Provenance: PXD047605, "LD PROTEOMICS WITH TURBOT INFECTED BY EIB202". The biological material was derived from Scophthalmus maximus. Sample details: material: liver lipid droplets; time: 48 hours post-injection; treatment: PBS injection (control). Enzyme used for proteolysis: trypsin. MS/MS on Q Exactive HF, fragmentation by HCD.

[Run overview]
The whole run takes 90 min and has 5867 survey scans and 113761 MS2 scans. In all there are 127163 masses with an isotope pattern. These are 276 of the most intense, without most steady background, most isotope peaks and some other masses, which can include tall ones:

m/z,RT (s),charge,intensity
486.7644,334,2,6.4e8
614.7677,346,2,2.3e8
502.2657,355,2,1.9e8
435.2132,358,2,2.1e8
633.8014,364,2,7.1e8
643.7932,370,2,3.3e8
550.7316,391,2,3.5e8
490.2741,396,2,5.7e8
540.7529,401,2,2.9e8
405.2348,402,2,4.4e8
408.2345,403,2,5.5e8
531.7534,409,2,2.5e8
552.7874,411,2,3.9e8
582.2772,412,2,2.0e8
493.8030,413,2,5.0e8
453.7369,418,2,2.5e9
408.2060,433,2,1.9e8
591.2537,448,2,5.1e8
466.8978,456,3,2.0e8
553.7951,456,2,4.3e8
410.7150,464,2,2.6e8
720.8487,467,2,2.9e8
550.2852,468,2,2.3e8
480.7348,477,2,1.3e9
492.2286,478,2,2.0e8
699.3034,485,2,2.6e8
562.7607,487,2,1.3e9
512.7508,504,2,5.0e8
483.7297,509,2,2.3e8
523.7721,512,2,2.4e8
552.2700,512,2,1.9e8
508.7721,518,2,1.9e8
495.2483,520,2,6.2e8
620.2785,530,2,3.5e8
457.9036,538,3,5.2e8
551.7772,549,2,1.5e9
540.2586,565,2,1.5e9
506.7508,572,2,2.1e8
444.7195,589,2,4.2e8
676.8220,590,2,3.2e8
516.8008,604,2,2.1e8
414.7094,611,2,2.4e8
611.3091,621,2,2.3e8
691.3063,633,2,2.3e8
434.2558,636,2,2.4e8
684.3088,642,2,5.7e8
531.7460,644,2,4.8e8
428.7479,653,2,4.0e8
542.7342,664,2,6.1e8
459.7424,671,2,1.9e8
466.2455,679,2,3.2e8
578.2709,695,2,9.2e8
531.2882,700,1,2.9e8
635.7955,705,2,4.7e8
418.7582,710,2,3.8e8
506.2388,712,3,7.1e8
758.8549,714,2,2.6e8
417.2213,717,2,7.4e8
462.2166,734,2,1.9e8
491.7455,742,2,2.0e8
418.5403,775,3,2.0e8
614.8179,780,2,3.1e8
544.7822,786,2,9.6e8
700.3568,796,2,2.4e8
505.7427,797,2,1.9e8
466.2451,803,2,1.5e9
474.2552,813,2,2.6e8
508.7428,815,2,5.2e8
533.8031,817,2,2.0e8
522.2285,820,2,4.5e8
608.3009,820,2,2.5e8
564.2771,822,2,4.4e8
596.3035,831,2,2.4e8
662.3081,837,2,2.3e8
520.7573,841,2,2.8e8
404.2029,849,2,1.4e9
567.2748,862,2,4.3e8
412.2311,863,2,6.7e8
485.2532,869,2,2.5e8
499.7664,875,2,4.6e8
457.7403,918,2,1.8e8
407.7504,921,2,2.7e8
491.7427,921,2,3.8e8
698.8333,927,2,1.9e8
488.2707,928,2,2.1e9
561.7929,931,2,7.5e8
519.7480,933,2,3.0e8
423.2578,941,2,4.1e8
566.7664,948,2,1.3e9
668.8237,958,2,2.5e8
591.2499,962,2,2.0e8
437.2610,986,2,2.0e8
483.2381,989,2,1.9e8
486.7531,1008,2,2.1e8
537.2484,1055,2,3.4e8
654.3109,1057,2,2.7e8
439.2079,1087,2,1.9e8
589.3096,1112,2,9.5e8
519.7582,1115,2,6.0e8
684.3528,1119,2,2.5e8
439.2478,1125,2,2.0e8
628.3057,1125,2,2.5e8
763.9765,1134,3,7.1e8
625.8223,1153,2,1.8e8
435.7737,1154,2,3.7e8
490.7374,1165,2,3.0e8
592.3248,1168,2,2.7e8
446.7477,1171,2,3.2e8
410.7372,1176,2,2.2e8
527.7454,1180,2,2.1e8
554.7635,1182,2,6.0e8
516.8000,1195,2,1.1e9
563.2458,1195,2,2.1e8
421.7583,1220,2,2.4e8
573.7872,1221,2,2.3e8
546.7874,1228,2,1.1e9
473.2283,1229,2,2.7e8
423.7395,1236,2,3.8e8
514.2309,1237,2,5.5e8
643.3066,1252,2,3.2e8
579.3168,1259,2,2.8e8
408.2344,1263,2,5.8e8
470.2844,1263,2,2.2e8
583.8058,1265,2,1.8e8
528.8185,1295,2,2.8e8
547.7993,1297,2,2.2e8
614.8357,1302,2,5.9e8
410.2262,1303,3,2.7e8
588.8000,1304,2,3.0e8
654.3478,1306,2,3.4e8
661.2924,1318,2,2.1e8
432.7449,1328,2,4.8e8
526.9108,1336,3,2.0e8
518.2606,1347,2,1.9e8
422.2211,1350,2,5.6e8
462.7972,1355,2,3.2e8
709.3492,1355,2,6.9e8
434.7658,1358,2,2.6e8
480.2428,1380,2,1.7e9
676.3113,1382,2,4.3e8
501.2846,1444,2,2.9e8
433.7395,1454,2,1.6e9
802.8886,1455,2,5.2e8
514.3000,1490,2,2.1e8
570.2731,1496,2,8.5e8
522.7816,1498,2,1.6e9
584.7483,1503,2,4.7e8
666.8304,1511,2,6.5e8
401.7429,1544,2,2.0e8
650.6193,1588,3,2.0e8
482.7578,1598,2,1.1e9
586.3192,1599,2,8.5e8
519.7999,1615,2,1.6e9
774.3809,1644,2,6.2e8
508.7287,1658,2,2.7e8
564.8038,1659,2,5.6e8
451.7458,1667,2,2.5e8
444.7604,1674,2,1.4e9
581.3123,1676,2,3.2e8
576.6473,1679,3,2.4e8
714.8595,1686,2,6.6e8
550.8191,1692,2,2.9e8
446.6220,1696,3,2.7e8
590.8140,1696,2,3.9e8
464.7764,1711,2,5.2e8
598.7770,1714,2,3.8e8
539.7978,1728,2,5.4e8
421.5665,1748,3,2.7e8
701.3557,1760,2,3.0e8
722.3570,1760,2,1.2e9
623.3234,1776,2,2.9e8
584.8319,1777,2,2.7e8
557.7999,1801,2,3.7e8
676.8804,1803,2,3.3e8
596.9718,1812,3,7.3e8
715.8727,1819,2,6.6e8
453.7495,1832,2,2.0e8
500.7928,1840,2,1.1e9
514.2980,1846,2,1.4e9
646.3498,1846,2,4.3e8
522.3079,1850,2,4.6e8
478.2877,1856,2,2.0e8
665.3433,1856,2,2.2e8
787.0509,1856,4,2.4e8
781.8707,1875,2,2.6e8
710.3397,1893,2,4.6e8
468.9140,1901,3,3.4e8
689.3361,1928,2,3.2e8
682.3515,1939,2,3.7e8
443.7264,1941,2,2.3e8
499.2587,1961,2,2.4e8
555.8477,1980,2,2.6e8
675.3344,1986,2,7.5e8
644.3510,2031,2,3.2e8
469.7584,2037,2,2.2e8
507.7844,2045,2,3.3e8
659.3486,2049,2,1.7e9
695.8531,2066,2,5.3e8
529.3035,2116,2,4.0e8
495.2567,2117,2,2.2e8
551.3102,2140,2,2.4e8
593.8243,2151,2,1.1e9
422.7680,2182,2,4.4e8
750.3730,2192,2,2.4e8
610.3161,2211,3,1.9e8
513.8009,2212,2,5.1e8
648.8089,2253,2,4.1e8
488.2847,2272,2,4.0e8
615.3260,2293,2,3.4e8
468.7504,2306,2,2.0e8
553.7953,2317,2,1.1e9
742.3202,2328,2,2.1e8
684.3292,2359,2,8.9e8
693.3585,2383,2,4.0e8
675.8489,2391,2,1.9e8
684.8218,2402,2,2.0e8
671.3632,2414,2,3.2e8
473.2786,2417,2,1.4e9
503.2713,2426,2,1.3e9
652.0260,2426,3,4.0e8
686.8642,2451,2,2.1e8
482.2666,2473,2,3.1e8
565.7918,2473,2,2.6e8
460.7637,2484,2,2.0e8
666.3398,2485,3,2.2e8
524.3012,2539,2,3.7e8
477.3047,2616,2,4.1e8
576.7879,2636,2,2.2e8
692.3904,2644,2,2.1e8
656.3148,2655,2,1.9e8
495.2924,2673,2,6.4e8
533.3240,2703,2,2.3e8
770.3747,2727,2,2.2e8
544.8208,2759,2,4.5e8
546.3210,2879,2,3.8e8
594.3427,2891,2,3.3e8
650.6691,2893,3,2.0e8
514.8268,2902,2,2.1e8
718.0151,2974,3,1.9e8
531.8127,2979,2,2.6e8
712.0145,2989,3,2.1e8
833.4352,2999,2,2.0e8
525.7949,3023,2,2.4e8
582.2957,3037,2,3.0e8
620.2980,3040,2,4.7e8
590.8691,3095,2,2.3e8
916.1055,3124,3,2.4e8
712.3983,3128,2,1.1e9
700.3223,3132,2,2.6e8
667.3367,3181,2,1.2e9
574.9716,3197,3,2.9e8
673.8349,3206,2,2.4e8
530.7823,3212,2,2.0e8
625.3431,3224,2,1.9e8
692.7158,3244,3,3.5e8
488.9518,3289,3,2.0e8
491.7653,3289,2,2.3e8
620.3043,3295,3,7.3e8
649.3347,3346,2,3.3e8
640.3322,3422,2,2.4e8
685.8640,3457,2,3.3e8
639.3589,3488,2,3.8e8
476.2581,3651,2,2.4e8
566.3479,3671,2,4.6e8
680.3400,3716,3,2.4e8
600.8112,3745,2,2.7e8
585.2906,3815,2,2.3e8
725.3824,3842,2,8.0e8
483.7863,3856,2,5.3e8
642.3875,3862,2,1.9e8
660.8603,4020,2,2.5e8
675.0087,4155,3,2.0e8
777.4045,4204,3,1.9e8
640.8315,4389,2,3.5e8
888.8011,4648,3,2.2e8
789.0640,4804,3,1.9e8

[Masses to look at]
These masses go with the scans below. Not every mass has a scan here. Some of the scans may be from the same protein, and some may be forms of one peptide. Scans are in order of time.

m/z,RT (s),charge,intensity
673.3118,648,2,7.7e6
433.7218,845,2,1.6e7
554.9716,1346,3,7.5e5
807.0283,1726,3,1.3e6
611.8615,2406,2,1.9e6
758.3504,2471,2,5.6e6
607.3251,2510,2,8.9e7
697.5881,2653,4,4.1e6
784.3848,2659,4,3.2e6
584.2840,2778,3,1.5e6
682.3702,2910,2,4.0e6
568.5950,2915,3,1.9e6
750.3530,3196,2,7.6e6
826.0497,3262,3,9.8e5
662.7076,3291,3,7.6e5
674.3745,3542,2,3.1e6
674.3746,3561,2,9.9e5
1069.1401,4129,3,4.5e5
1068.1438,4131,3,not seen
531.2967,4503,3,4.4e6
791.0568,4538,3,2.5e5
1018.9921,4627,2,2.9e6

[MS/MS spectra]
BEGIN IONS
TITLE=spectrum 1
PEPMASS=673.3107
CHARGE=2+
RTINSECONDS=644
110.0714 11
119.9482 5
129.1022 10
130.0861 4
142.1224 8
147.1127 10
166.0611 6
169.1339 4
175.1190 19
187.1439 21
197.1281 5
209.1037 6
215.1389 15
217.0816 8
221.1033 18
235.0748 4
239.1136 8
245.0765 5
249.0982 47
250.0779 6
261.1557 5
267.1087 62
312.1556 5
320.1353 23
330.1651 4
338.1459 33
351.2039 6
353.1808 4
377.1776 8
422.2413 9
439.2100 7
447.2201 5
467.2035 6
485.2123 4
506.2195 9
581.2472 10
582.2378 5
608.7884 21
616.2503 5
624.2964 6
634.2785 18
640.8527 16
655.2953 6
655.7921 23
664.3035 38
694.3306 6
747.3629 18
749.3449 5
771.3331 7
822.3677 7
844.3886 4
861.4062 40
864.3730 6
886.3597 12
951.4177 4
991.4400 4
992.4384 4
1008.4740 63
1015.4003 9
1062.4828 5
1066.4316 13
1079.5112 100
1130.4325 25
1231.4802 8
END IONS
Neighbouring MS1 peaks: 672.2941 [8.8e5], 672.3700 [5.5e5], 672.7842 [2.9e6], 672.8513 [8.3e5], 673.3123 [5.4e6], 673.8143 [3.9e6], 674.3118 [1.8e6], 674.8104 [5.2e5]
Peak assignments: {"y1": 175.1190, "y3": 377.1776, "y4": 506.2195, "y5": 634.2785, "y6": 747.3629, "y7": 861.4062, "y8": 1008.4740, "y9": 1079.5112, "y10^2": 608.7884, "b2": 267.1087, "b3": 338.1459, "b4": 485.2123, "y8-17": 991.4400, "y9-17": 1062.4828, "b2-18": 249.0982, "b3-18": 320.1353, "b4-18": 467.2035, "b5-18": 581.2472, "b6-18": 694.3306, "a2": 239.1136, "parent-18^2": 664.3035, "internal HA": 209.1037, "internal ES": 217.0816, "immonium H": 110.0714, "y8-17 iso1": 992.4384}
Candidate: EHAFNLQESDR, 99%
From: Polypeptide N-acetylgalactosaminyltransferase (GALNT16, A0A8D3CT03)

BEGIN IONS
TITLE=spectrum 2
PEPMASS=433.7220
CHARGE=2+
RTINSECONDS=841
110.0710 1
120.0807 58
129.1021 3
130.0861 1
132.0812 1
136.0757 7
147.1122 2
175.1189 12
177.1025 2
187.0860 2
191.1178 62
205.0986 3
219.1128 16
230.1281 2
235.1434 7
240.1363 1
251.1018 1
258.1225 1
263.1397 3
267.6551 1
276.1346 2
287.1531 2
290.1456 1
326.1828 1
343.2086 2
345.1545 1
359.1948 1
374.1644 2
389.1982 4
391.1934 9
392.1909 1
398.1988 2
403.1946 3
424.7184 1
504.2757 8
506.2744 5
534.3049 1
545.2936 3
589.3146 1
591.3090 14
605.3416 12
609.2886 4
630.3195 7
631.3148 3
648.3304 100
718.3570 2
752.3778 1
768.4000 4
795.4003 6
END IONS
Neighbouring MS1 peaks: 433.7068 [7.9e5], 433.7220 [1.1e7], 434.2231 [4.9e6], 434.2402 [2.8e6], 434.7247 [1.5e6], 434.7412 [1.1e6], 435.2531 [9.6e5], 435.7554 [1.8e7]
Peak assignments: {"y1": 175.1189, "y2": 290.1456, "y3": 391.1934, "y4": 504.2757, "y5": 591.3090, "y6": 648.3304, "y7": 795.4003, "y7^2": 398.1988, "b2": 219.1128, "b3": 276.1346, "y3-17": 374.1644, "y5-18^2": 287.1531, "y6-18": 630.3195, "y7-18^2": 389.1982, "b3-18": 258.1225, "b4-18": 345.1545, "a2": 191.1178, "parent-18^2": 424.7184, "internal FG-28": 177.1025, "internal FG": 205.0986, "internal GSIT": 359.1948, "immonium F": 120.0807}
Candidate: AFGSITDR, 99%
From: Polypeptide N-acetylgalactosaminyltransferase (GALNT16, A0A8D3CT03)

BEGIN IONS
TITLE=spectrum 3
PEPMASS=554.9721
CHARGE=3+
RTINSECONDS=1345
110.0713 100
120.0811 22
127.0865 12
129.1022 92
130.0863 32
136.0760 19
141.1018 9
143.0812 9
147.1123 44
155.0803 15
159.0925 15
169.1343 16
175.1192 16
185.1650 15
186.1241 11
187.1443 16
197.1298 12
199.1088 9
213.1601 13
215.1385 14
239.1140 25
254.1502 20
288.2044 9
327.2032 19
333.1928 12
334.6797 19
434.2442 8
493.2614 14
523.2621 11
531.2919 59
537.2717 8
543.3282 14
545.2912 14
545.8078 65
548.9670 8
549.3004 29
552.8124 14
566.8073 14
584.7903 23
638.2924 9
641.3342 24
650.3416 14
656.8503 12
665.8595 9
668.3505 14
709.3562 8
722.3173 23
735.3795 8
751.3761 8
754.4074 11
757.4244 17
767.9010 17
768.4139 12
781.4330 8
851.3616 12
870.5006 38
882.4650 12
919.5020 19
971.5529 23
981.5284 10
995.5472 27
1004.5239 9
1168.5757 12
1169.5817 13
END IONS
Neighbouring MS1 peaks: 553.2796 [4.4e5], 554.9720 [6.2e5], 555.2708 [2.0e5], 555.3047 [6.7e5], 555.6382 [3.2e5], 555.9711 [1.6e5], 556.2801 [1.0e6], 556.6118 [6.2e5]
Peak assignments: {"y1": 147.1123, "y2": 333.1928, "y3": 434.2442, "y4": 531.2919, "y5": 668.3505, "y5^2": 334.6797, "y6": 781.4330, "y10": 1168.5757, "y10^2": 584.7903, "y11^2": 641.3342, "y13^3": 493.2614, "y14^2": 767.9010, "b2": 186.1241, "b8": 754.4074, "b9": 882.4650, "b10": 995.5472, "b11^2": 566.8073, "b13^2": 665.8595, "y1-18": 129.1022, "y1-17": 130.0863, "y5-18": 650.3416, "b13-18^2": 656.8503, "parent-18^3": 548.9670, "parent-17^3": 549.3004, "internal GP-28": 127.0865, "internal GP": 155.0803, "internal PV-28": 169.1343, "internal VI-28": 185.1650, "internal PV": 197.1298, "internal PT": 199.1088, "internal VI": 213.1601, "internal GPV": 254.1502, "immonium H": 110.0713, "immonium W": 159.0925, "y10 iso1": 1169.5817}
Candidate: KGPVIGSDQLHPTWK, 99%
From: Family with sequence similarity 91 member A1 (fam91a1, A0A8D3CDL9)

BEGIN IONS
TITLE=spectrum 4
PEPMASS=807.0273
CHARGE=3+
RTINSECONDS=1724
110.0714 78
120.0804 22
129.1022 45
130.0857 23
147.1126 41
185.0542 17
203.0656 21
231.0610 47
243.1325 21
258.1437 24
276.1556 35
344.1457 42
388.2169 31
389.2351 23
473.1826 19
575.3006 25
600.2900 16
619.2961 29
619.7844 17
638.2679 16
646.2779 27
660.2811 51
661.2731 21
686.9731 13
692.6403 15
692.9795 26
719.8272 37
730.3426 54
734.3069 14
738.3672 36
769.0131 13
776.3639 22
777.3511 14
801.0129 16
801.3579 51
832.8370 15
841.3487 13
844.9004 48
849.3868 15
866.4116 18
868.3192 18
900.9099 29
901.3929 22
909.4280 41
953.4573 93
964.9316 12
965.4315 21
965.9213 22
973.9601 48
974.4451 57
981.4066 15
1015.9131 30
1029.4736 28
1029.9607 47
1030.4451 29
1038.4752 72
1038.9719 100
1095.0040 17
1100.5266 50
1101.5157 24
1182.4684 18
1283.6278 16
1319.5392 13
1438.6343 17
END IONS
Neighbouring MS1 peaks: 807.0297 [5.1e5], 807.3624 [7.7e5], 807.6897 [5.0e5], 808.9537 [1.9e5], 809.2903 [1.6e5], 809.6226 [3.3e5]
Peak assignments: {"y1": 147.1126, "y2": 276.1556, "y3": 389.2351, "y5": 575.3006, "y6": 738.3672, "y7": 866.4116, "y8": 953.4573, "y9": 1100.5266, "y10^2": 619.2961, "y12": 1438.6343, "y12^2": 719.8272, "y13^2": 776.3639, "y14^2": 844.9004, "y15^2": 909.4280, "y16^2": 973.9601, "y17^2": 1038.4752, "y17^3": 692.6403, "y18^2": 1095.0040, "y18^3": 730.3426, "b2": 231.0610, "b3": 344.1457, "b4": 473.1826, "b7": 868.3192, "b8": 981.4066, "b10": 1182.4684, "b11": 1319.5392, "b11^2": 660.2811, "b14^2": 841.3487, "b17^2": 1015.9131, "y1-18": 129.1022, "y1-17": 130.0857, "y2-18": 258.1437, "y7-17": 849.3868, "y15-17^2": 900.9099, "y16-18^2": 964.9316, "y16-17^2": 965.4315, "y17-18^2": 1029.4736, "y17-17^2": 1029.9607, "b14-17^2": 832.8370, "a2": 203.0656, "parent-18^3": 801.0129, "parent-17^3": 801.3579, "internal IE": 243.1325, "immonium H": 110.0714, "immonium F": 120.0804, "y17^3 iso1": 692.9795, "y17^2 iso1": 1038.9719}
Candidate: DDIEEEHLSNHFSQYGEIEK, 99%
From: Macrophage erythroblast attacher (SMAX5B_009303, A0A2U9C5G4)

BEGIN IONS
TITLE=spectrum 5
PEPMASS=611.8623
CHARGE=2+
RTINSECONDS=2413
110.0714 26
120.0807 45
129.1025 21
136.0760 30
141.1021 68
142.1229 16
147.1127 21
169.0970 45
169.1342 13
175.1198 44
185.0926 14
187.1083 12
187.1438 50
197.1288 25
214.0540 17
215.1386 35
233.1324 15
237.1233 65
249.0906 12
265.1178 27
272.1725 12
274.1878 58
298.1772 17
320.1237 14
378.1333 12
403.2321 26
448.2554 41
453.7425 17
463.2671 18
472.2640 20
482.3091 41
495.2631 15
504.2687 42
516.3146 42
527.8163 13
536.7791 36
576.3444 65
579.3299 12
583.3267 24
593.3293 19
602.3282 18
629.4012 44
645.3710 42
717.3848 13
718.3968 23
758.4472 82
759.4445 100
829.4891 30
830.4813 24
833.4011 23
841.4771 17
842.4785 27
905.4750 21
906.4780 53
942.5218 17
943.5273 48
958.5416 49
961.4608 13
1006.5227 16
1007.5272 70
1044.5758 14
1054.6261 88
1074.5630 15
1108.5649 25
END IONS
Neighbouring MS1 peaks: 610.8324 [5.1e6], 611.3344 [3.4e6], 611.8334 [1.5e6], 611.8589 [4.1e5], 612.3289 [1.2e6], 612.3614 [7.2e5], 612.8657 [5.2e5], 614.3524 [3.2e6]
Peak assignments: {"y1": 147.1127, "y10": 1054.6261, "y10^2": 527.8163, "y11^2": 576.3444, "b2": 169.0970, "y1-18": 129.1025, "a2": 141.1021}
Candidate: APPALNISALQK, 90%
From: Family with sequence similarity 91 member A1 (fam91a1, A0A8D3CDL9)
Further peaks fit a co-eluting peptide: LTTM[Oxidation]ELLEVR, charge 2, m/z 610.83; its peaks: y1 175.1198, b2 215.1386, y2 274.1878, y3 403.2321, y4 516.3146, y5 629.4012, y7 905.4750, y8 1006.5227

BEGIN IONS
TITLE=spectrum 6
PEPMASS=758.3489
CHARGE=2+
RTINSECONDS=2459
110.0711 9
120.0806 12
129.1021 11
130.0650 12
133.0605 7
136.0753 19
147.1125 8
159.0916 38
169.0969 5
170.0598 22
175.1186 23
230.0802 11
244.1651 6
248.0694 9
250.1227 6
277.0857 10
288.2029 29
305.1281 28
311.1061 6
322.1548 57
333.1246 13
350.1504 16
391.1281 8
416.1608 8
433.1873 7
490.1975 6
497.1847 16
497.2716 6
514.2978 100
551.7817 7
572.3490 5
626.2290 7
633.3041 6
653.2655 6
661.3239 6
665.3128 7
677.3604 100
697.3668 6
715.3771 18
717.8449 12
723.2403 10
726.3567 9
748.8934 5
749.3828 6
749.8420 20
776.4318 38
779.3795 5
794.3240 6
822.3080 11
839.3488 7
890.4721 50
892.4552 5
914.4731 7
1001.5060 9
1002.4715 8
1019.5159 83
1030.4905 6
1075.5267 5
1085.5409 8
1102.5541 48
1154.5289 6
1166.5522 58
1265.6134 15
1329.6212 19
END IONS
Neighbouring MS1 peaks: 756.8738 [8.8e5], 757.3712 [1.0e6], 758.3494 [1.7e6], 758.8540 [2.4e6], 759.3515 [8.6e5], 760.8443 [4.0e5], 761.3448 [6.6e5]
Peak assignments: {"y1": 175.1186, "y2": 288.2029, "y4": 514.2978, "y5": 677.3604, "y6": 776.4318, "y7": 890.4721, "y8": 1019.5159, "y9": 1166.5522, "y10": 1329.6212, "y10^2": 665.3128, "b2": 350.1504, "b3": 497.1847, "b4": 626.2290, "b6": 839.3488, "y4-17": 497.2716, "y8-18": 1001.5060, "y9-64": 1102.5541, "y10-64": 1265.6134, "b3-64": 433.1873, "b5-17": 723.2403, "b6-17": 822.3080, "a2": 322.1548, "parent-64^2": 726.3567, "parent-17^2": 749.8420, "internal M[Oxidation]E": 277.0857, "internal YM[Oxidation]": 311.1061, "internal M[Oxidation]EN": 391.1281, "internal M[Oxidation]ENV": 490.1975, "immonium Y": 136.0753, "immonium W": 159.0916}
Candidate: WYM[Oxidation]ENVYPELR, 99%
From: Polypeptide N-acetylgalactosaminyltransferase (GALNT16, A0A8D3CT03)

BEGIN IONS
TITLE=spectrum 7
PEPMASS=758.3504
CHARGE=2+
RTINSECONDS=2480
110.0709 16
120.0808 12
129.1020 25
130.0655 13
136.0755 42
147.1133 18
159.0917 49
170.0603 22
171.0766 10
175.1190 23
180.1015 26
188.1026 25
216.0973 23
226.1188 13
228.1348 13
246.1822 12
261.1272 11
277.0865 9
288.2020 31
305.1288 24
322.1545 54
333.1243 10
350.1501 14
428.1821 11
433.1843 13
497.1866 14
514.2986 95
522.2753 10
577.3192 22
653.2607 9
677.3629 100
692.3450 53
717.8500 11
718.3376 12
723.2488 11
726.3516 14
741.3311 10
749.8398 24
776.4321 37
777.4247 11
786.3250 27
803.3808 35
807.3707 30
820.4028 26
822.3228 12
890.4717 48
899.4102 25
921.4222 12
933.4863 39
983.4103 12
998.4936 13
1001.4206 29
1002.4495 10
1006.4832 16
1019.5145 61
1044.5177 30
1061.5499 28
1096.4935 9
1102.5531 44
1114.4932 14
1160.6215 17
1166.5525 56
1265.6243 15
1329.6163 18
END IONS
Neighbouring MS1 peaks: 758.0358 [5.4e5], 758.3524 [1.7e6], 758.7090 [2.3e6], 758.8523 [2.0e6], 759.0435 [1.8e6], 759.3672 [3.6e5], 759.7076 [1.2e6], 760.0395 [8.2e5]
Same precursor as scan 6 and at about the same time. The peaks in common include scan 6's y2, y4, y5, y6, y7, y8, y9 and y10.
Peak assignments: {"y1": 175.1190, "y2": 288.2020, "y4": 514.2986, "y5": 677.3629, "y6": 776.4321, "y7": 890.4717, "y8": 1019.5145, "y9": 1166.5525, "y10": 1329.6163, "b2": 350.1501, "b3": 497.1866, "y9-64": 1102.5531, "y10-64": 1265.6243, "b3-64": 433.1843, "b5-17": 723.2488, "a2": 322.1545, "parent-64^2": 726.3516, "parent-17^2": 749.8398, "internal M[Oxidation]E": 277.0865, "immonium Y": 136.0755, "immonium W": 159.0917}
Candidate: WYM[Oxidation]ENVYPELR, 99%
From: Polypeptide N-acetylgalactosaminyltransferase (GALNT16, A0A8D3CT03)

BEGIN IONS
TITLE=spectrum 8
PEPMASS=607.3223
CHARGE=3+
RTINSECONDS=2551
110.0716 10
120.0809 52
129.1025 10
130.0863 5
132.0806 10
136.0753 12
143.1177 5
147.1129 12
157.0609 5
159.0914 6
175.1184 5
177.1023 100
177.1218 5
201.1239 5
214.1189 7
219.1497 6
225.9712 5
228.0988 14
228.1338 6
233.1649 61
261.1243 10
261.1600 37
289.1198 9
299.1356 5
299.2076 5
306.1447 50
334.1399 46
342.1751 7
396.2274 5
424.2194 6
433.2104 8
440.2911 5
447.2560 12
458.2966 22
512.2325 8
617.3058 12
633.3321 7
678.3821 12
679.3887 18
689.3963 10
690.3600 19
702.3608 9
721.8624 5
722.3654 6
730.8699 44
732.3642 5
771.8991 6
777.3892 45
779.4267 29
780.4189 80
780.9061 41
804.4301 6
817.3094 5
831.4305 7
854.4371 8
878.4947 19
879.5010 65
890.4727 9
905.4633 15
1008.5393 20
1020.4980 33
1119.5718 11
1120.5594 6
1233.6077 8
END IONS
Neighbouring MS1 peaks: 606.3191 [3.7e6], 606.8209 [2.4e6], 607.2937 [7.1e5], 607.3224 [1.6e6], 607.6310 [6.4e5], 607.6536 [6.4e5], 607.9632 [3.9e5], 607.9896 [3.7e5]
Peak assignments: {"y1": 147.1129, "y6": 689.3963, "y7": 804.4301, "y8": 905.4633, "y9": 1020.4980, "y10": 1119.5718, "y11": 1233.6077, "y11^2": 617.3058, "y13^2": 702.3608, "y14^2": 730.8699, "b2": 261.1600, "y1-18": 129.1025, "y1-17": 130.0863, "y14-18^2": 721.8624, "y14-17^2": 722.3654, "y15-17^2": 771.8991, "a2": 233.1649, "internal VGG": 214.1189, "internal GGL": 228.1338, "internal GGLN": 342.1751, "immonium F": 120.0809}
Candidate: LFVGGLNVDTDSEGLRK, 99%
From: Macrophage erythroblast attacher (SMAX5B_009303, A0A2U9C5G4)

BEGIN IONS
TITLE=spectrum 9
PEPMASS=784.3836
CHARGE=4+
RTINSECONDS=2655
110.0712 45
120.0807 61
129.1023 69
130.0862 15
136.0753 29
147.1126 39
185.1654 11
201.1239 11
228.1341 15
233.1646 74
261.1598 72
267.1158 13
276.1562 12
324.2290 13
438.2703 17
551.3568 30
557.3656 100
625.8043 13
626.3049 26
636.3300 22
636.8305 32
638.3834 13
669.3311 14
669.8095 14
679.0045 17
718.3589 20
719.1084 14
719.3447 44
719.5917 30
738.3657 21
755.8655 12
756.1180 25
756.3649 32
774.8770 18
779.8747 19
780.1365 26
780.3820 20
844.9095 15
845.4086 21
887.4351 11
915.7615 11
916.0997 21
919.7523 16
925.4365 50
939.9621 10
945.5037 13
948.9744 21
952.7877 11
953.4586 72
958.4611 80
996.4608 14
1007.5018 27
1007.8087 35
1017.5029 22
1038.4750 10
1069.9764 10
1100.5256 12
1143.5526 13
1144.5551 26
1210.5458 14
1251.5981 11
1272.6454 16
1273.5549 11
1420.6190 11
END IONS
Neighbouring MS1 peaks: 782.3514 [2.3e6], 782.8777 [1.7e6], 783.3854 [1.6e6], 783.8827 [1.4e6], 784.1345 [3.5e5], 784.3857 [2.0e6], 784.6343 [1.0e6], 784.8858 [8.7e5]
Peak assignments: {"y1": 147.1126, "y2": 276.1562, "y6": 738.3657, "y8": 953.4586, "y9": 1100.5256, "y14^2": 844.9095, "y17^2": 1038.4750, "y22^3": 887.4351, "y24^3": 925.4365, "y25^3": 958.4611, "y26^4": 755.8655, "b2": 261.1598, "b9": 945.5037, "b17^2": 948.9744, "b18^2": 1017.5029, "b24^3": 915.7615, "b26^3": 996.4608, "y1-18": 129.1023, "y1-17": 130.0862, "b17-18^2": 939.9621, "a2": 233.1646, "parent-17^4": 779.8747, "internal LS": 201.1239, "internal GGL": 228.1341, "immonium H": 110.0712, "immonium F": 120.0807, "immonium Y": 136.0753, "y26^4 iso1": 756.1180, "y26^4 iso2": 756.3649, "y14^2 iso1": 845.4086, "b24^3 iso1": 916.0997}
Candidate: IFVGGLKDDIEEEHLSNHFSQYGEIEK via the M+1 peak, 99%
From: Macrophage erythroblast attacher (SMAX5B_009303, A0A2U9C5G4)

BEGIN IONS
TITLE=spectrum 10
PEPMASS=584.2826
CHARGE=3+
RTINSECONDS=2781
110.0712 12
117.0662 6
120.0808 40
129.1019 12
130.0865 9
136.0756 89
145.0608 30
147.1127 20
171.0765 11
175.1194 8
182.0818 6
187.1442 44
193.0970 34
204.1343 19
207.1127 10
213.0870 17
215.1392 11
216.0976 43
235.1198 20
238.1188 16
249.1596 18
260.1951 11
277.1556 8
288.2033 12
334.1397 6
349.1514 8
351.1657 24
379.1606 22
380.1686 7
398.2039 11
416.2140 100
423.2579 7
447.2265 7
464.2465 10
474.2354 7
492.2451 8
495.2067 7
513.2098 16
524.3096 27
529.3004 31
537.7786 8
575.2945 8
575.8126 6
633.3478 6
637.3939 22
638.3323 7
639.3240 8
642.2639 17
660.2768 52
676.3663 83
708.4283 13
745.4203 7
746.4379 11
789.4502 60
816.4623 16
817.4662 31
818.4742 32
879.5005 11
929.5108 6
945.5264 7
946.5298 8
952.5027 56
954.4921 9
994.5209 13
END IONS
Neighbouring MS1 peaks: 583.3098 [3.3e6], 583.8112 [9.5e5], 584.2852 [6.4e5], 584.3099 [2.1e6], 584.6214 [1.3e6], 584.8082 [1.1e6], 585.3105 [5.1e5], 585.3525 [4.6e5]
Peak assignments: {"y1": 147.1127, "y2": 260.1951, "y3": 423.2579, "y4": 524.3096, "y5": 637.3939, "y6": 708.4283, "y8": 879.5005, "y9": 994.5209, "b2": 235.1198, "b4": 513.2098, "b5": 660.2768, "y1-18": 129.1019, "y1-17": 130.0865, "y10-17^2": 537.7786, "b3-18": 380.1686, "b4-18": 495.2067, "b5-18": 642.2639, "immonium H": 110.0712, "immonium F": 120.0808, "immonium Y": 136.0756}
Candidate: HPYDFPDGNALTYIK, 90%
From: Polypeptide N-acetylgalactosaminyltransferase (GALNT16, A0A8D3CT03)
Further peaks fit a co-eluting peptide: SGAYLFLPDGK, charge 2, m/z 584.31; its peaks: b2 145.0608, y2 204.1343, b3 216.0976, b4 379.1606, y4 416.2140, b5 492.2451, y5 529.3004, y6 676.3663, y7 789.4502

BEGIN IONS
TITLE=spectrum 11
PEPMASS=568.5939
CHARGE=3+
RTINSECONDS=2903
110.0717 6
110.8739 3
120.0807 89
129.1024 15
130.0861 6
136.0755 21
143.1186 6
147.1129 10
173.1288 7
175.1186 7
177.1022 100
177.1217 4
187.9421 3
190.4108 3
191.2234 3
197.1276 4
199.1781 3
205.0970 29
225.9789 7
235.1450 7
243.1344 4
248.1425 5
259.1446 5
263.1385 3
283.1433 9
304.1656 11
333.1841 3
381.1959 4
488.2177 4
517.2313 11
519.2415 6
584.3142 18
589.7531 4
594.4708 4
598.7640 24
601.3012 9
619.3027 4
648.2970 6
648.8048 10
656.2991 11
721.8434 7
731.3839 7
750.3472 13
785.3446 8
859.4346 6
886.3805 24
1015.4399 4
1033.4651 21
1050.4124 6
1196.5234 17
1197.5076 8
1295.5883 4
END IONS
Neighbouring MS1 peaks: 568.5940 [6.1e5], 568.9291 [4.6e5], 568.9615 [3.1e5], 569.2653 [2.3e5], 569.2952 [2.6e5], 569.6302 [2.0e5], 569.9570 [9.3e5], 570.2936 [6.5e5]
Peak assignments: {"y1": 147.1129, "y5": 519.2415, "y6": 656.2991, "y7": 785.3446, "y8": 886.3805, "y9": 1033.4651, "y9^2": 517.2313, "y10": 1196.5234, "y10^2": 598.7640, "y11": 1295.5883, "y11^2": 648.2970, "y12^2": 721.8434, "y13^2": 750.3472, "b2": 205.0970, "y1-18": 129.1024, "y1-17": 130.0861, "y9-18": 1015.4399, "y10-18^2": 589.7531, "a2": 177.1022, "internal VY-28": 235.1450, "internal VY": 263.1385, "internal GFV": 304.1656, "immonium H": 110.0717, "immonium F": 120.0807, "immonium Y": 136.0755}
Candidate: GFGFVYFTEHDAADK, 99%
From: Macrophage erythroblast attacher (SMAX5B_009303, A0A2U9C5G4)

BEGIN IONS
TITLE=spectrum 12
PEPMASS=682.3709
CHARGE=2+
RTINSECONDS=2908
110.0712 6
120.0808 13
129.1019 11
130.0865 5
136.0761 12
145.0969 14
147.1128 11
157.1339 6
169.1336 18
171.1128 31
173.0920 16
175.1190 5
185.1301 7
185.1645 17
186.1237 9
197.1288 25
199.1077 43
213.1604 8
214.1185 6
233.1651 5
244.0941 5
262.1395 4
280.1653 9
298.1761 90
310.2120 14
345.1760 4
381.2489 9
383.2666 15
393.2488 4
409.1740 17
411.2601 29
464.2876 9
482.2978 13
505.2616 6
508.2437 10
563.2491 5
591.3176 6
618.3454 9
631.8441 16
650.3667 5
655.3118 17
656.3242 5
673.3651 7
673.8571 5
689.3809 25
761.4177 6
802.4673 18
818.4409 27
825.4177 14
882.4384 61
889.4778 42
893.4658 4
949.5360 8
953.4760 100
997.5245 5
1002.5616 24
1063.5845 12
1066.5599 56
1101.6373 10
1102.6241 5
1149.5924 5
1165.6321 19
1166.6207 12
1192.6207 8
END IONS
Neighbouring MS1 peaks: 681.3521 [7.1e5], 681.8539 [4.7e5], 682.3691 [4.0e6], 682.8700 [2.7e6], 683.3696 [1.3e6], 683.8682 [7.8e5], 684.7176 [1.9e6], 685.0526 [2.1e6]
Peak assignments: {"y1": 147.1128, "y2": 262.1395, "y3": 409.1740, "y4": 508.2437, "y5": 655.3118, "y7": 825.4177, "y8": 882.4384, "y9": 953.4760, "y10": 1066.5599, "y11": 1165.6321, "y12^2": 631.8441, "b2": 199.1077, "b3": 298.1761, "b4": 411.2601, "b5": 482.2978, "y1-18": 129.1019, "y1-17": 130.0865, "y3-64": 345.1760, "y5-64": 591.3176, "y7-64": 761.4177, "y8-64": 818.4409, "y9-64": 889.4778, "y10-64": 1002.5616, "y11-64": 1101.6373, "b3-18": 280.1653, "b4-18": 393.2488, "b5-18": 464.2876, "a2": 171.1128, "a4": 383.2666, "parent-64^2": 650.3667, "parent-18^2": 673.3651, "parent-17^2": 673.8571, "internal IA-28": 157.1339, "internal PV-28": 169.1336, "internal IA": 185.1301, "internal VI-28": 185.1645, "internal PV": 197.1288, "internal VI": 213.1604, "internal PVI": 310.2120, "internal PVIA": 381.2489, "immonium F": 120.0808}
Candidate: TPVIAGGIFVM[Oxidation]DK, 99%
From: Polypeptide N-acetylgalactosaminyltransferase (GALNT16, A0A8D3CT03)
Further peaks fit a co-eluting peptide: TAENFIALATGEK, charge 2, m/z 682.86; its peaks: b2 173.0920, y5 505.2616, b5 563.2491, y6 618.3454, y7 689.3809, y8 802.4673, y9 949.5360, y10 1063.5845, y11 1192.6207

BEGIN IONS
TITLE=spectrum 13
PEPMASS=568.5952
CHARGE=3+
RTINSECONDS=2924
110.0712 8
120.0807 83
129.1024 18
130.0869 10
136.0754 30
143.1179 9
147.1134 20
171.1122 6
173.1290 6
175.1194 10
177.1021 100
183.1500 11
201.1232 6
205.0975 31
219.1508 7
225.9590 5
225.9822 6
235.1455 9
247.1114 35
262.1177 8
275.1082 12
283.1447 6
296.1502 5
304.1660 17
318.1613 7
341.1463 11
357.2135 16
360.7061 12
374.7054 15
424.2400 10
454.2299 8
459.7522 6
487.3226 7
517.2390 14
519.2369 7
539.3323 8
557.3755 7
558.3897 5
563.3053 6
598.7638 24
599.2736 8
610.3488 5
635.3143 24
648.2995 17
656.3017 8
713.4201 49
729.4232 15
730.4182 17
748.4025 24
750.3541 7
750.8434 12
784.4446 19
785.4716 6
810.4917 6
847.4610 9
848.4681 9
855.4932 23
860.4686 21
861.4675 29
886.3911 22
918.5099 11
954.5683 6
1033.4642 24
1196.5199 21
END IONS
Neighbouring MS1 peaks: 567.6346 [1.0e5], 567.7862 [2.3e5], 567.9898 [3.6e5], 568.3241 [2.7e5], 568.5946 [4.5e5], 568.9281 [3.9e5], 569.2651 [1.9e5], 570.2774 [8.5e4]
The same precursor as scan 11 and at about the same time. Shared peaks include scan 11's y6, y8, y9, y9^2, y10, y10^2, y11^2 and y13^2.
Peak assignments: {"y1": 147.1134, "y5": 519.2369, "y6": 656.3017, "y8": 886.3911, "y9": 1033.4642, "y9^2": 517.2390, "y10": 1196.5199, "y10^2": 598.7638, "y11^2": 648.2995, "y13^2": 750.3541, "b2": 205.0975, "b3": 262.1177, "y1-18": 129.1024, "y1-17": 130.0869, "a2": 177.1021, "internal GFV": 304.1660, "immonium H": 110.0712, "immonium F": 120.0807, "immonium Y": 136.0754}
Candidate: GFGFVYFTEHDAADK, 99%
From: Macrophage erythroblast attacher (SMAX5B_009303, A0A2U9C5G4)

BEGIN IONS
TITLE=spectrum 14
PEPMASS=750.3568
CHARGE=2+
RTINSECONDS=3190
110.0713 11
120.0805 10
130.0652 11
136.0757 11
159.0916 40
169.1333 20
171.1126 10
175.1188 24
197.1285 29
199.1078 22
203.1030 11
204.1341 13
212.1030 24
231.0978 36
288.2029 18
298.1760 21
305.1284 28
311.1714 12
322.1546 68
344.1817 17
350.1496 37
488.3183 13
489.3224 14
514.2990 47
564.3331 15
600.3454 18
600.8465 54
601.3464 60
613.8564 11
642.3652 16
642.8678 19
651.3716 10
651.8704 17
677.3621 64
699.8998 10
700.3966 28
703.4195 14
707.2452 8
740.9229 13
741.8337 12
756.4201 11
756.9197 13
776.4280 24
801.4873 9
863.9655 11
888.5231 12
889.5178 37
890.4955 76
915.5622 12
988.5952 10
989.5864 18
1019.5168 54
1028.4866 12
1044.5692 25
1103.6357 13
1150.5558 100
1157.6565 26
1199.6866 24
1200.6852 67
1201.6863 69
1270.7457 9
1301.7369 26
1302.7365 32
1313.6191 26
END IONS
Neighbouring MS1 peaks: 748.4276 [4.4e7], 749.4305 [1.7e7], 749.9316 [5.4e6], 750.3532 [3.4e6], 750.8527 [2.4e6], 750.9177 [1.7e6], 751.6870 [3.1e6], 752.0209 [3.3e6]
Relative to scan 6, this peptide measures about 15.98 Da lighter. Shared peaks include that scan's b2, y1, y2, y4, y5, y6 and y8. Shifted by that mass: scan 6's y9 to 1150.5558, y10 to 1313.6191.
Peak assignments: {"y1": 175.1188, "y2": 288.2029, "y4": 514.2990, "y5": 677.3621, "y6": 776.4280, "y8": 1019.5168, "y9": 1150.5558, "y10": 1313.6191, "b2": 350.1496, "b5-17": 707.2452, "a2": 322.1546, "parent-17^2": 741.8337, "immonium Y": 136.0757, "immonium W": 159.0916}
Candidate: WYMENVYPELR, 99%
From: Polypeptide N-acetylgalactosaminyltransferase (GALNT16, A0A8D3CT03)
Further peaks fit a co-eluting peptide: TEILENNALSVLGK, charge 2, m/z 750.92; its peaks: y2 204.1341, b2 231.0978, b3 344.1817, y8 801.4873, y10 1044.5692, y11 1157.6565

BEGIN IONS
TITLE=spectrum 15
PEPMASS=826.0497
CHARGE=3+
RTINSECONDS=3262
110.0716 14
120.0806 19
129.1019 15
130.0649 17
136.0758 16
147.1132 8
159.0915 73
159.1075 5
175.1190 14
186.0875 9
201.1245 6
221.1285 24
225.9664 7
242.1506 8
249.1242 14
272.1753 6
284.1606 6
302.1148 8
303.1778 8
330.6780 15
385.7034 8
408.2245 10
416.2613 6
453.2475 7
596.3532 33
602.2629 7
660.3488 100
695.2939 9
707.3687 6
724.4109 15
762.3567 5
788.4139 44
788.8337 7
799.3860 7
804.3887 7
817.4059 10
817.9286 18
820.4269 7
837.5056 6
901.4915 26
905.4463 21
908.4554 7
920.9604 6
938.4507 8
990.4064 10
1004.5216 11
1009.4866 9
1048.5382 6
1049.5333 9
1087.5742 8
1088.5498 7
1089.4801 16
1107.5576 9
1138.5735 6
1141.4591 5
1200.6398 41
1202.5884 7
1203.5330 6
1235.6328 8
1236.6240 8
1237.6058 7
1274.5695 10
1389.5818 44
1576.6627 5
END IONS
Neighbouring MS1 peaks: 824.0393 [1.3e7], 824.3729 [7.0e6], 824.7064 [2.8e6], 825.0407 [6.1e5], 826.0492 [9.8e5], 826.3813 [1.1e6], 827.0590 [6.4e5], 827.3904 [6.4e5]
Peak assignments: {"y1": 175.1190, "y2": 303.1778, "y3": 416.2613, "y5": 660.3488, "y5^2": 330.6780, "y6": 788.4139, "y7": 901.4915, "y8": 1087.5742, "y9": 1202.5884, "b2": 249.1242, "b8": 990.4064, "b9": 1089.4801, "b10": 1203.5330, "b10^2": 602.2629, "b11": 1274.5695, "b12": 1389.5818, "b12^2": 695.2939, "y5-64": 596.3532, "y6-64": 724.4109, "y13-18^2": 799.3860, "a2": 221.1285, "internal NA": 186.0875, "internal LQ": 242.1506, "internal DW": 302.1148, "immonium H": 110.0716, "immonium F": 120.0806, "immonium W": 159.0915}
Candidate: TFLDSHC[Carbamidomethyl]EVNADWLQPM[Oxidation]IQR, 95%
From: Polypeptide N-acetylgalactosaminyltransferase (GALNT16, A0A8D3CT03)

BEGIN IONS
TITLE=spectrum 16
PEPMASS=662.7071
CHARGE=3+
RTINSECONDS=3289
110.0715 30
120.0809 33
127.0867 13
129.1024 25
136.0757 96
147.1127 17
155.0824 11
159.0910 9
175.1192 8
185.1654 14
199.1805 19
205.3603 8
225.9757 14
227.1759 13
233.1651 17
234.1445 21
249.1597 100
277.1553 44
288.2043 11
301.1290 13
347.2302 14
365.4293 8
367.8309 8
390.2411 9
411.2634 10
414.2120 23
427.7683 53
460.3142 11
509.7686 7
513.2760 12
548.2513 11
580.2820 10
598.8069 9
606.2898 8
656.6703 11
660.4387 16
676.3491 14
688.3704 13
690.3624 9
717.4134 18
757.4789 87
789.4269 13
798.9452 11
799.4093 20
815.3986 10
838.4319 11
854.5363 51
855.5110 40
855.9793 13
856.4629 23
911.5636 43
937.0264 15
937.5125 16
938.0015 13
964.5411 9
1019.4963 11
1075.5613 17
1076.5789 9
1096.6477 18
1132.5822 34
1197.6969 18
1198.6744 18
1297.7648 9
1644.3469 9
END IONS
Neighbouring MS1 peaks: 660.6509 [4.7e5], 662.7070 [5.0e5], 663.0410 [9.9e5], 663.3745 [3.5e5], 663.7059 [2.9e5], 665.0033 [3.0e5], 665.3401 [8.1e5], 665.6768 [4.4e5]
Peak assignments: {"y1": 147.1127, "y2": 234.1445, "y3": 347.2302, "y4": 460.3142, "y6": 660.4387, "y7": 757.4789, "y8": 854.5363, "y8^2": 427.7683, "y9": 911.5636, "y11": 1096.6477, "y12": 1197.6969, "y14^2": 717.4134, "y15^2": 798.9452, "y17^2": 937.0264, "b2": 277.1553, "b3": 390.2411, "b5": 690.3624, "b6": 789.4269, "b9": 1075.5613, "b10": 1132.5822, "y1-18": 129.1024, "a2": 249.1597, "internal GP-28": 127.0867, "internal GP": 155.0824, "internal LL-28": 199.1805, "internal LL": 227.1759, "internal YH": 301.1290, "internal PSLL": 411.2634, "internal LYH": 414.2120, "immonium H": 110.0715, "immonium Y": 136.0757}
Candidate: LYLYHVTGQGPPSLLLSK, 99%
From: Family with sequence similarity 91 member A1 (fam91a1, A0A8D3CDL9)

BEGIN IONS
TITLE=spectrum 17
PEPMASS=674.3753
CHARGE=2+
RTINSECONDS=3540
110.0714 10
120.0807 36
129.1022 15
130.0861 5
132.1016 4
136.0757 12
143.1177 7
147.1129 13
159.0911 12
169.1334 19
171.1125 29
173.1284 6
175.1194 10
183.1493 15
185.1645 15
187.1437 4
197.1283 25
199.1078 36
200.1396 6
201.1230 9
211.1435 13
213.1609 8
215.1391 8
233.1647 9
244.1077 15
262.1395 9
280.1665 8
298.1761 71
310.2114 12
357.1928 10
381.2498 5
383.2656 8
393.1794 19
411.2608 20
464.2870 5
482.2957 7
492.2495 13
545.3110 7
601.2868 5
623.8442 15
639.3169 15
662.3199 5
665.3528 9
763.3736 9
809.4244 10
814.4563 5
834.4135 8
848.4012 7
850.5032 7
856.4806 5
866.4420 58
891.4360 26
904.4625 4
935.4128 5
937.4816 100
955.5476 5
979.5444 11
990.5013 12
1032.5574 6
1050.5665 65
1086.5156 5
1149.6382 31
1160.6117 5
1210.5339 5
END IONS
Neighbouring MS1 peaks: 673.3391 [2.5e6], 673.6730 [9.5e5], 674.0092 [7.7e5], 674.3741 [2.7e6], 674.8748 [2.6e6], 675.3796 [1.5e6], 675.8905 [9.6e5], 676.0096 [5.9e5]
Compared with scan 12, this peptide measures about 15.99 Da lighter. The peaks in common include scan 12's b2, b3, b4, b5, y1 and y2. Shifted by that mass: scan 12's y3 to 393.1794, y4 to 492.2495, y5 to 639.3169, y7 to 809.4244, y8 to 866.4420.
Peak assignments: {"y1": 147.1129, "y2": 262.1395, "y3": 393.1794, "y4": 492.2495, "y5": 639.3169, "y7": 809.4244, "y8": 866.4420, "y9": 937.4816, "y10": 1050.5665, "y11": 1149.6382, "y12^2": 623.8442, "b2": 199.1078, "b3": 298.1761, "b4": 411.2608, "b5": 482.2957, "y1-18": 129.1022, "y1-17": 130.0861, "y10-18": 1032.5574, "b3-18": 280.1665, "b5-18": 464.2870, "a2": 171.1125, "a4": 383.2656, "internal PV-28": 169.1334, "internal VI-28": 185.1645, "internal PV": 197.1283, "internal VI": 213.1609, "internal PVI": 310.2114, "internal PVIA": 381.2498, "immonium F": 120.0807}
Candidate: TPVIAGGIFVMDK, 90%
From: Polypeptide N-acetylgalactosaminyltransferase (GALNT16, A0A8D3CT03)

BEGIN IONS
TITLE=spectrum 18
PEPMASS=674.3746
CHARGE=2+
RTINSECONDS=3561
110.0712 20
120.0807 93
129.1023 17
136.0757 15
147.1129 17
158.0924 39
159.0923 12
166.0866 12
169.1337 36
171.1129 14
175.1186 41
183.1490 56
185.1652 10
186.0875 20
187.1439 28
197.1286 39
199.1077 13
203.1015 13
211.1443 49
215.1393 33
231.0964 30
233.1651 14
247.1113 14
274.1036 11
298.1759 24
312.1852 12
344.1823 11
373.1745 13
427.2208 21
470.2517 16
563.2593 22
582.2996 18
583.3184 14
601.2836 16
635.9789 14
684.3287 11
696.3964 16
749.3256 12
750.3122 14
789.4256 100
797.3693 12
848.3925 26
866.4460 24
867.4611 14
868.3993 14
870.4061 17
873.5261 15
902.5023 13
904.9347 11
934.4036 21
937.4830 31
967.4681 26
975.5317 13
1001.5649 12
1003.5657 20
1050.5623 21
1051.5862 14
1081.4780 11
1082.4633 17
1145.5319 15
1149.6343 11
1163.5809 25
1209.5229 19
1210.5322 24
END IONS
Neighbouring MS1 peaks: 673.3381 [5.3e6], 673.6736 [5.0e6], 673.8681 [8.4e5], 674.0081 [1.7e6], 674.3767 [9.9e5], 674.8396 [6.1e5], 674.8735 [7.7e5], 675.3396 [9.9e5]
Same precursor as scan 17 and at about the same time. Shared peaks include that scan's b2, b3, y1, y8, y9, y10 and y11.
Peak assignments: {"y1": 147.1129, "y8": 866.4460, "y9": 937.4830, "y10": 1050.5623, "y11": 1149.6343, "b2": 199.1077, "b3": 298.1759, "y1-18": 129.1023, "a2": 171.1129, "immonium F": 120.0807}
Candidate: TPVIAGGIFVMDK, 90%
From: Polypeptide N-acetylgalactosaminyltransferase (GALNT16, A0A8D3CT03)

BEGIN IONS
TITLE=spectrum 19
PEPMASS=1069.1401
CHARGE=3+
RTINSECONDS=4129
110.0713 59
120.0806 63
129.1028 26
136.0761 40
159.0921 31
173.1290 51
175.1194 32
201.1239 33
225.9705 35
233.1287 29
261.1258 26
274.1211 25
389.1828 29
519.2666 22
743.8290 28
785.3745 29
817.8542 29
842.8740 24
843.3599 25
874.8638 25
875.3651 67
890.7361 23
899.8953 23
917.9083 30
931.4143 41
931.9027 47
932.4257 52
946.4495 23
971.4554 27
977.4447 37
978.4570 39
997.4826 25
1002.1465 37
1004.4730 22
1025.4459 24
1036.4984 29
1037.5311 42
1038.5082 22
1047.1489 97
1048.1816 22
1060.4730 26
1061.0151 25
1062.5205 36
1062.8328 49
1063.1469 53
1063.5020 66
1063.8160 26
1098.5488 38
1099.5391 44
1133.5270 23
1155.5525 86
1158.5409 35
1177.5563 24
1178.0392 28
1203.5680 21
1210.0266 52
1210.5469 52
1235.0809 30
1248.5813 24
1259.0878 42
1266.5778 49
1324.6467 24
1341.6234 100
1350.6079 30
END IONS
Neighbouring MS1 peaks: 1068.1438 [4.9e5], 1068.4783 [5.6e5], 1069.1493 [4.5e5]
Peak assignments: {"y1": 175.1194, "y9": 1098.5488, "y10": 1155.5525, "y11": 1341.6234, "y20^2": 1210.0266, "y21^2": 1266.5778, "y24^3": 977.4447, "b2": 274.1211, "b6": 785.3745, "b8": 971.4554, "b11": 1350.6079, "b13^2": 817.8542, "b14^2": 875.3651, "b15^2": 931.9027, "parent-64^3": 1047.1489, "immonium H": 110.0713, "immonium F": 120.0806, "immonium Y": 136.0761, "immonium W": 159.0921}
Candidate: SWFNHLGQ[Deamidated]YDTHM[Oxidation]DIWGGENFELSFR via the M+2 peak, 80% / SWFNHLGQYDTHM[Oxidation]DIWGGENFELSFR via the M+3 peak, 5%
The extra dalton could be deamidation or an isotope peak.
From: Polypeptide N-acetylgalactosaminyltransferase (GALNT16, A0A8D3CT03)

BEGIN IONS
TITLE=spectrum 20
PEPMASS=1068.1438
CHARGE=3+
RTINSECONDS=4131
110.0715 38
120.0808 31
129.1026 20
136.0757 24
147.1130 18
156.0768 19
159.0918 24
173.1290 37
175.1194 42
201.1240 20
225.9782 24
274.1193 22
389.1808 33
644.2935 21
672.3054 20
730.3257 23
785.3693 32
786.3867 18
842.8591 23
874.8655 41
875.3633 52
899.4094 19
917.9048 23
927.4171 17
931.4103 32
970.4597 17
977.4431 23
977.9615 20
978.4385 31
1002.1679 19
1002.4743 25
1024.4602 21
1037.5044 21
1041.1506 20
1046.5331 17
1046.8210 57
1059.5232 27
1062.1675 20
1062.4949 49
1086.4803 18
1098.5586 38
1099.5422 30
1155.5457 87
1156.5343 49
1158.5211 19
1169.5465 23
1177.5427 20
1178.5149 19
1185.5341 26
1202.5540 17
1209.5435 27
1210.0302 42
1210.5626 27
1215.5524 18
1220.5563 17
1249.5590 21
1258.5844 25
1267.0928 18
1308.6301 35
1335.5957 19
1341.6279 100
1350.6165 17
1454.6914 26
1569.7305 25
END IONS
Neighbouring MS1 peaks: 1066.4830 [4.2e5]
Peak assignments: {"y1": 175.1194, "y10": 1155.5457, "y11": 1341.6279, "y12": 1454.6914, "y13": 1569.7305, "y15^2": 927.4171, "y20^2": 1209.5435, "b2": 274.1193, "b6": 785.3693, "b8": 970.4597, "b14^2": 874.8655, "b15^2": 931.4103, "b16^2": 1024.4602, "immonium H": 110.0715, "immonium F": 120.0808, "immonium Y": 136.0757, "immonium W": 159.0918, "b14^2 iso1": 875.3633}
Candidate: SWFNHLGQYDTHM[Oxidation]DIWGGENFELSFR, 90%
From: Polypeptide N-acetylgalactosaminyltransferase (GALNT16, A0A8D3CT03)

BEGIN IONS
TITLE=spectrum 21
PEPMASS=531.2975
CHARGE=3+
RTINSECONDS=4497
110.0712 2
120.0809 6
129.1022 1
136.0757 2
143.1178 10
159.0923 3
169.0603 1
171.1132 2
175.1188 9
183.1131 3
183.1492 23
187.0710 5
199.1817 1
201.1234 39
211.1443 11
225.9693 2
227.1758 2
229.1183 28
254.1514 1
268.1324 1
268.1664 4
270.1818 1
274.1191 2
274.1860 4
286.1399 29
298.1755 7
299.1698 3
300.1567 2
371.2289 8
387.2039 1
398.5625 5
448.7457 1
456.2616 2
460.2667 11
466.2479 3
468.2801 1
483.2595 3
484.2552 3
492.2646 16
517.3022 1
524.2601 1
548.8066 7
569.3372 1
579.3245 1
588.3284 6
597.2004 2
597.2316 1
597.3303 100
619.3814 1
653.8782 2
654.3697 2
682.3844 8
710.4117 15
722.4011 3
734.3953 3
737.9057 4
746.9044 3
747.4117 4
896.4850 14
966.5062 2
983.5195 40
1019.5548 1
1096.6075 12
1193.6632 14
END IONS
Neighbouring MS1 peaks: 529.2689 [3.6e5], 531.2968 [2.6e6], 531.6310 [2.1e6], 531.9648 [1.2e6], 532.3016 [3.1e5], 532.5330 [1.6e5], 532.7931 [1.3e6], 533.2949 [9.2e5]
Peak assignments: {"y1": 175.1188, "y2": 274.1860, "y3": 460.2667, "y4": 597.3303, "y4^2": 299.1698, "y5": 710.4117, "y6": 896.4850, "y6^2": 448.7457, "y7": 983.5195, "y7^2": 492.2646, "y8": 1096.6075, "y8^2": 548.8066, "y9": 1193.6632, "y10^2": 653.8782, "y11^2": 682.3844, "y12^2": 746.9044, "b2": 229.1183, "b3": 286.1399, "y7-17": 966.5062, "y7-18^2": 483.2595, "y9-18^2": 588.3284, "y12-18^2": 737.9057, "b3-18": 268.1324, "a2": 201.1234, "internal GL-28": 143.1178, "internal EG-18": 169.0603, "internal GL": 171.1132, "internal LP-28": 183.1492, "internal EG": 187.0710, "internal LP": 211.1443, "internal GLP": 268.1664, "internal SW": 274.1191, "internal PLS": 298.1755, "internal EGL": 300.1567, "internal LSW": 387.2039, "internal PLSW": 484.2552, "internal SWLH": 524.2601, "internal PLSWLH": 734.3953, "immonium H": 110.0712, "immonium W": 159.0923, "y12^2 iso1": 747.4117}
Candidate: VEGLPLSWLHWVR, 99%
From: Immunoglobulin heavy variable 1-4 (A0A8D3AFR0)

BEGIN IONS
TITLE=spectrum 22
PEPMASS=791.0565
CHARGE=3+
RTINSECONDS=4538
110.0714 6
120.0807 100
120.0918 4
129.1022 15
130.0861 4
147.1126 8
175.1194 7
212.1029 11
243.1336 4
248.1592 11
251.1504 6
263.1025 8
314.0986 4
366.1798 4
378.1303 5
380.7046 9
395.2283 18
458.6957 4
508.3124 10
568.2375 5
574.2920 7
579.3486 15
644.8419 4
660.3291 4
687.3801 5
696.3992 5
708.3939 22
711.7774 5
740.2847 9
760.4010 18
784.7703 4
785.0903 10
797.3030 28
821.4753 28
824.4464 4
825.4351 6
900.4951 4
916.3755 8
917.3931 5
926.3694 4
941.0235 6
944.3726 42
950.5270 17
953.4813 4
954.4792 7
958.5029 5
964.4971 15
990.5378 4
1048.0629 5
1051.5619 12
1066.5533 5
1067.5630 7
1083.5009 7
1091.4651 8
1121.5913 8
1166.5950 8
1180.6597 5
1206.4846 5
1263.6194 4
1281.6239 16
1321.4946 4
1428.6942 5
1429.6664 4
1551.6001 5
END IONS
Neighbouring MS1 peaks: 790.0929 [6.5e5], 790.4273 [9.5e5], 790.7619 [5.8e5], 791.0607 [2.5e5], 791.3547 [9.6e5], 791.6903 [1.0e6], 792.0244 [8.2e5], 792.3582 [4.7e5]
Peak assignments: {"y1": 175.1194, "y6": 760.4010, "y6^2": 380.7046, "y8": 964.4971, "y11^2": 644.8419, "b2": 243.1336, "b10": 1083.5009, "y8-64": 900.4951, "immonium F": 120.0807}
Candidate: ELSQDQGPDIPNIGFPLDM[Oxidation]LR, 60% / none of these, 40%
From: Family with sequence similarity 91 member A1 (fam91a1, A0A8D3CDL9), if the peptide is right
Further peaks fit a co-eluting peptide: IHDSNGDGFFDDTELEALFTK, charge 3, m/z 791.04; its peaks: y1 147.1126, y2 248.1592, b2 251.1504, b3 366.1798, y3 395.2283, y4 508.3124, y5 579.3486, y6 708.3939, y7 821.4753, y8 950.5270, y10 1166.5950, y11 1281.6239, y12 1428.6942

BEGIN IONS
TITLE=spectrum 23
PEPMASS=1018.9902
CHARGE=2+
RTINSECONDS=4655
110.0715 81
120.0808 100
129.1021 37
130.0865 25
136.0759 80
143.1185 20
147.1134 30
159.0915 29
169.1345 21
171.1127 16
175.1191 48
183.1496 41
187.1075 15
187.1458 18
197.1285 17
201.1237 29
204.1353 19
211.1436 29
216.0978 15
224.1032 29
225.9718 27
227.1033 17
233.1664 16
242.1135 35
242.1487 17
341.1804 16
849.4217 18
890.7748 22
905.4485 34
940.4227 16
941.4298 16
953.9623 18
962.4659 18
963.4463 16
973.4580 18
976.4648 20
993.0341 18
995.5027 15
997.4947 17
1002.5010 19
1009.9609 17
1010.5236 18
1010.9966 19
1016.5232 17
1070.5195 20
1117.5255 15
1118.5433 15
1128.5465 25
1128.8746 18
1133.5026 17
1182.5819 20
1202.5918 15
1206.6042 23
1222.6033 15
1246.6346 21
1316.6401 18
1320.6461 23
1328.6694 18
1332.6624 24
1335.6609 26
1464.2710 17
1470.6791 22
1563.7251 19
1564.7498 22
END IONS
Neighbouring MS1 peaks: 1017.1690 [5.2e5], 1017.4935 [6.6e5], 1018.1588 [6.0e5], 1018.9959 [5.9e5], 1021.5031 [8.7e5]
Peak assignments: none made
Candidate: unassigned

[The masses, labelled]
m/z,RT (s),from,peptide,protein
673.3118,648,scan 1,EHAFNLQESDR,GALNT16
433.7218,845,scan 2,AFGSITDR,GALNT16
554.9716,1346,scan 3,KGPVIGSDQLHPTWK,fam91a1
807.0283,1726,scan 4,DDIEEEHLSNHFSQYGEIEK,Macrophage erythroblast attacher (A0A2U9C5G4)
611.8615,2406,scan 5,APPALNISALQK,fam91a1
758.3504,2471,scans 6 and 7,WYM[Oxidation]ENVYPELR,GALNT16
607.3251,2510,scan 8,LFVGGLNVDTDSEGLRK,Macrophage erythroblast attacher (A0A2U9C5G4)
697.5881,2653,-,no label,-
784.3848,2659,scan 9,IFVGGLKDDIEEEHLSNHFSQYGEIEK via the M+1 peak,Macrophage erythroblast attacher (A0A2U9C5G4)
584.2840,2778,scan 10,HPYDFPDGNALTYIK,GALNT16
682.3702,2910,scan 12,TPVIAGGIFVM[Oxidation]DK,GALNT16
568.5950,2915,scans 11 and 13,GFGFVYFTEHDAADK,Macrophage erythroblast attacher (A0A2U9C5G4)
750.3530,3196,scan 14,WYMENVYPELR,GALNT16
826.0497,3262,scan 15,TFLDSHC[Carbamidomethyl]EVNADWLQPM[Oxidation]IQR,GALNT16
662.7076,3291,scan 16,LYLYHVTGQGPPSLLLSK,fam91a1
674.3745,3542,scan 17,TPVIAGGIFVMDK,GALNT16
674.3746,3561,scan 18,TPVIAGGIFVMDK,GALNT16
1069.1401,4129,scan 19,SWFNHLGQ[Deamidated]YDTHM[Oxidation]DIWGGENFELSFR via the M+2 peak (uncertain),GALNT16
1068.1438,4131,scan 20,SWFNHLGQYDTHM[Oxidation]DIWGGENFELSFR,GALNT16
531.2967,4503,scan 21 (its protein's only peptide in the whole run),VEGLPLSWLHWVR,Immunoglobulin heavy variable 1-4 (A0A8D3AFR0) (rests on one peptide)
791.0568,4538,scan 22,ELSQDQGPDIPNIGFPLDM[Oxidation]LR (uncertain),"fam91a1, if the peptide is right"
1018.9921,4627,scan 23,no label,-

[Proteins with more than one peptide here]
- Scans 1, 2, 6, 7, 10, 12, 14, 15, 17, 18, 19 and 20: 7 peptides of Polypeptide N-acetylgalactosaminyltransferase (GALNT16, A0A8D3CT03). These scans cover residues 90-100, 210-229, 291-329, 353-367, 395-402 and 416-426 of its 541 residues.
- Scans 3, 5 and 16: 3 peptides of Family with sequence similarity 91 member A1 (fam91a1, A0A8D3CDL9). These scans cover residues 282-296, 516-533 and 797-808 of its 812 residues. Scan 22 may belong here too.
- Scans 4, 8, 9, 11 and 13: 4 peptides of Macrophage erythroblast attacher (SMAX5B_009303, A0A2U9C5G4). These scans cover residues 211-227, 302-328 and 342-356 of its 459 residues.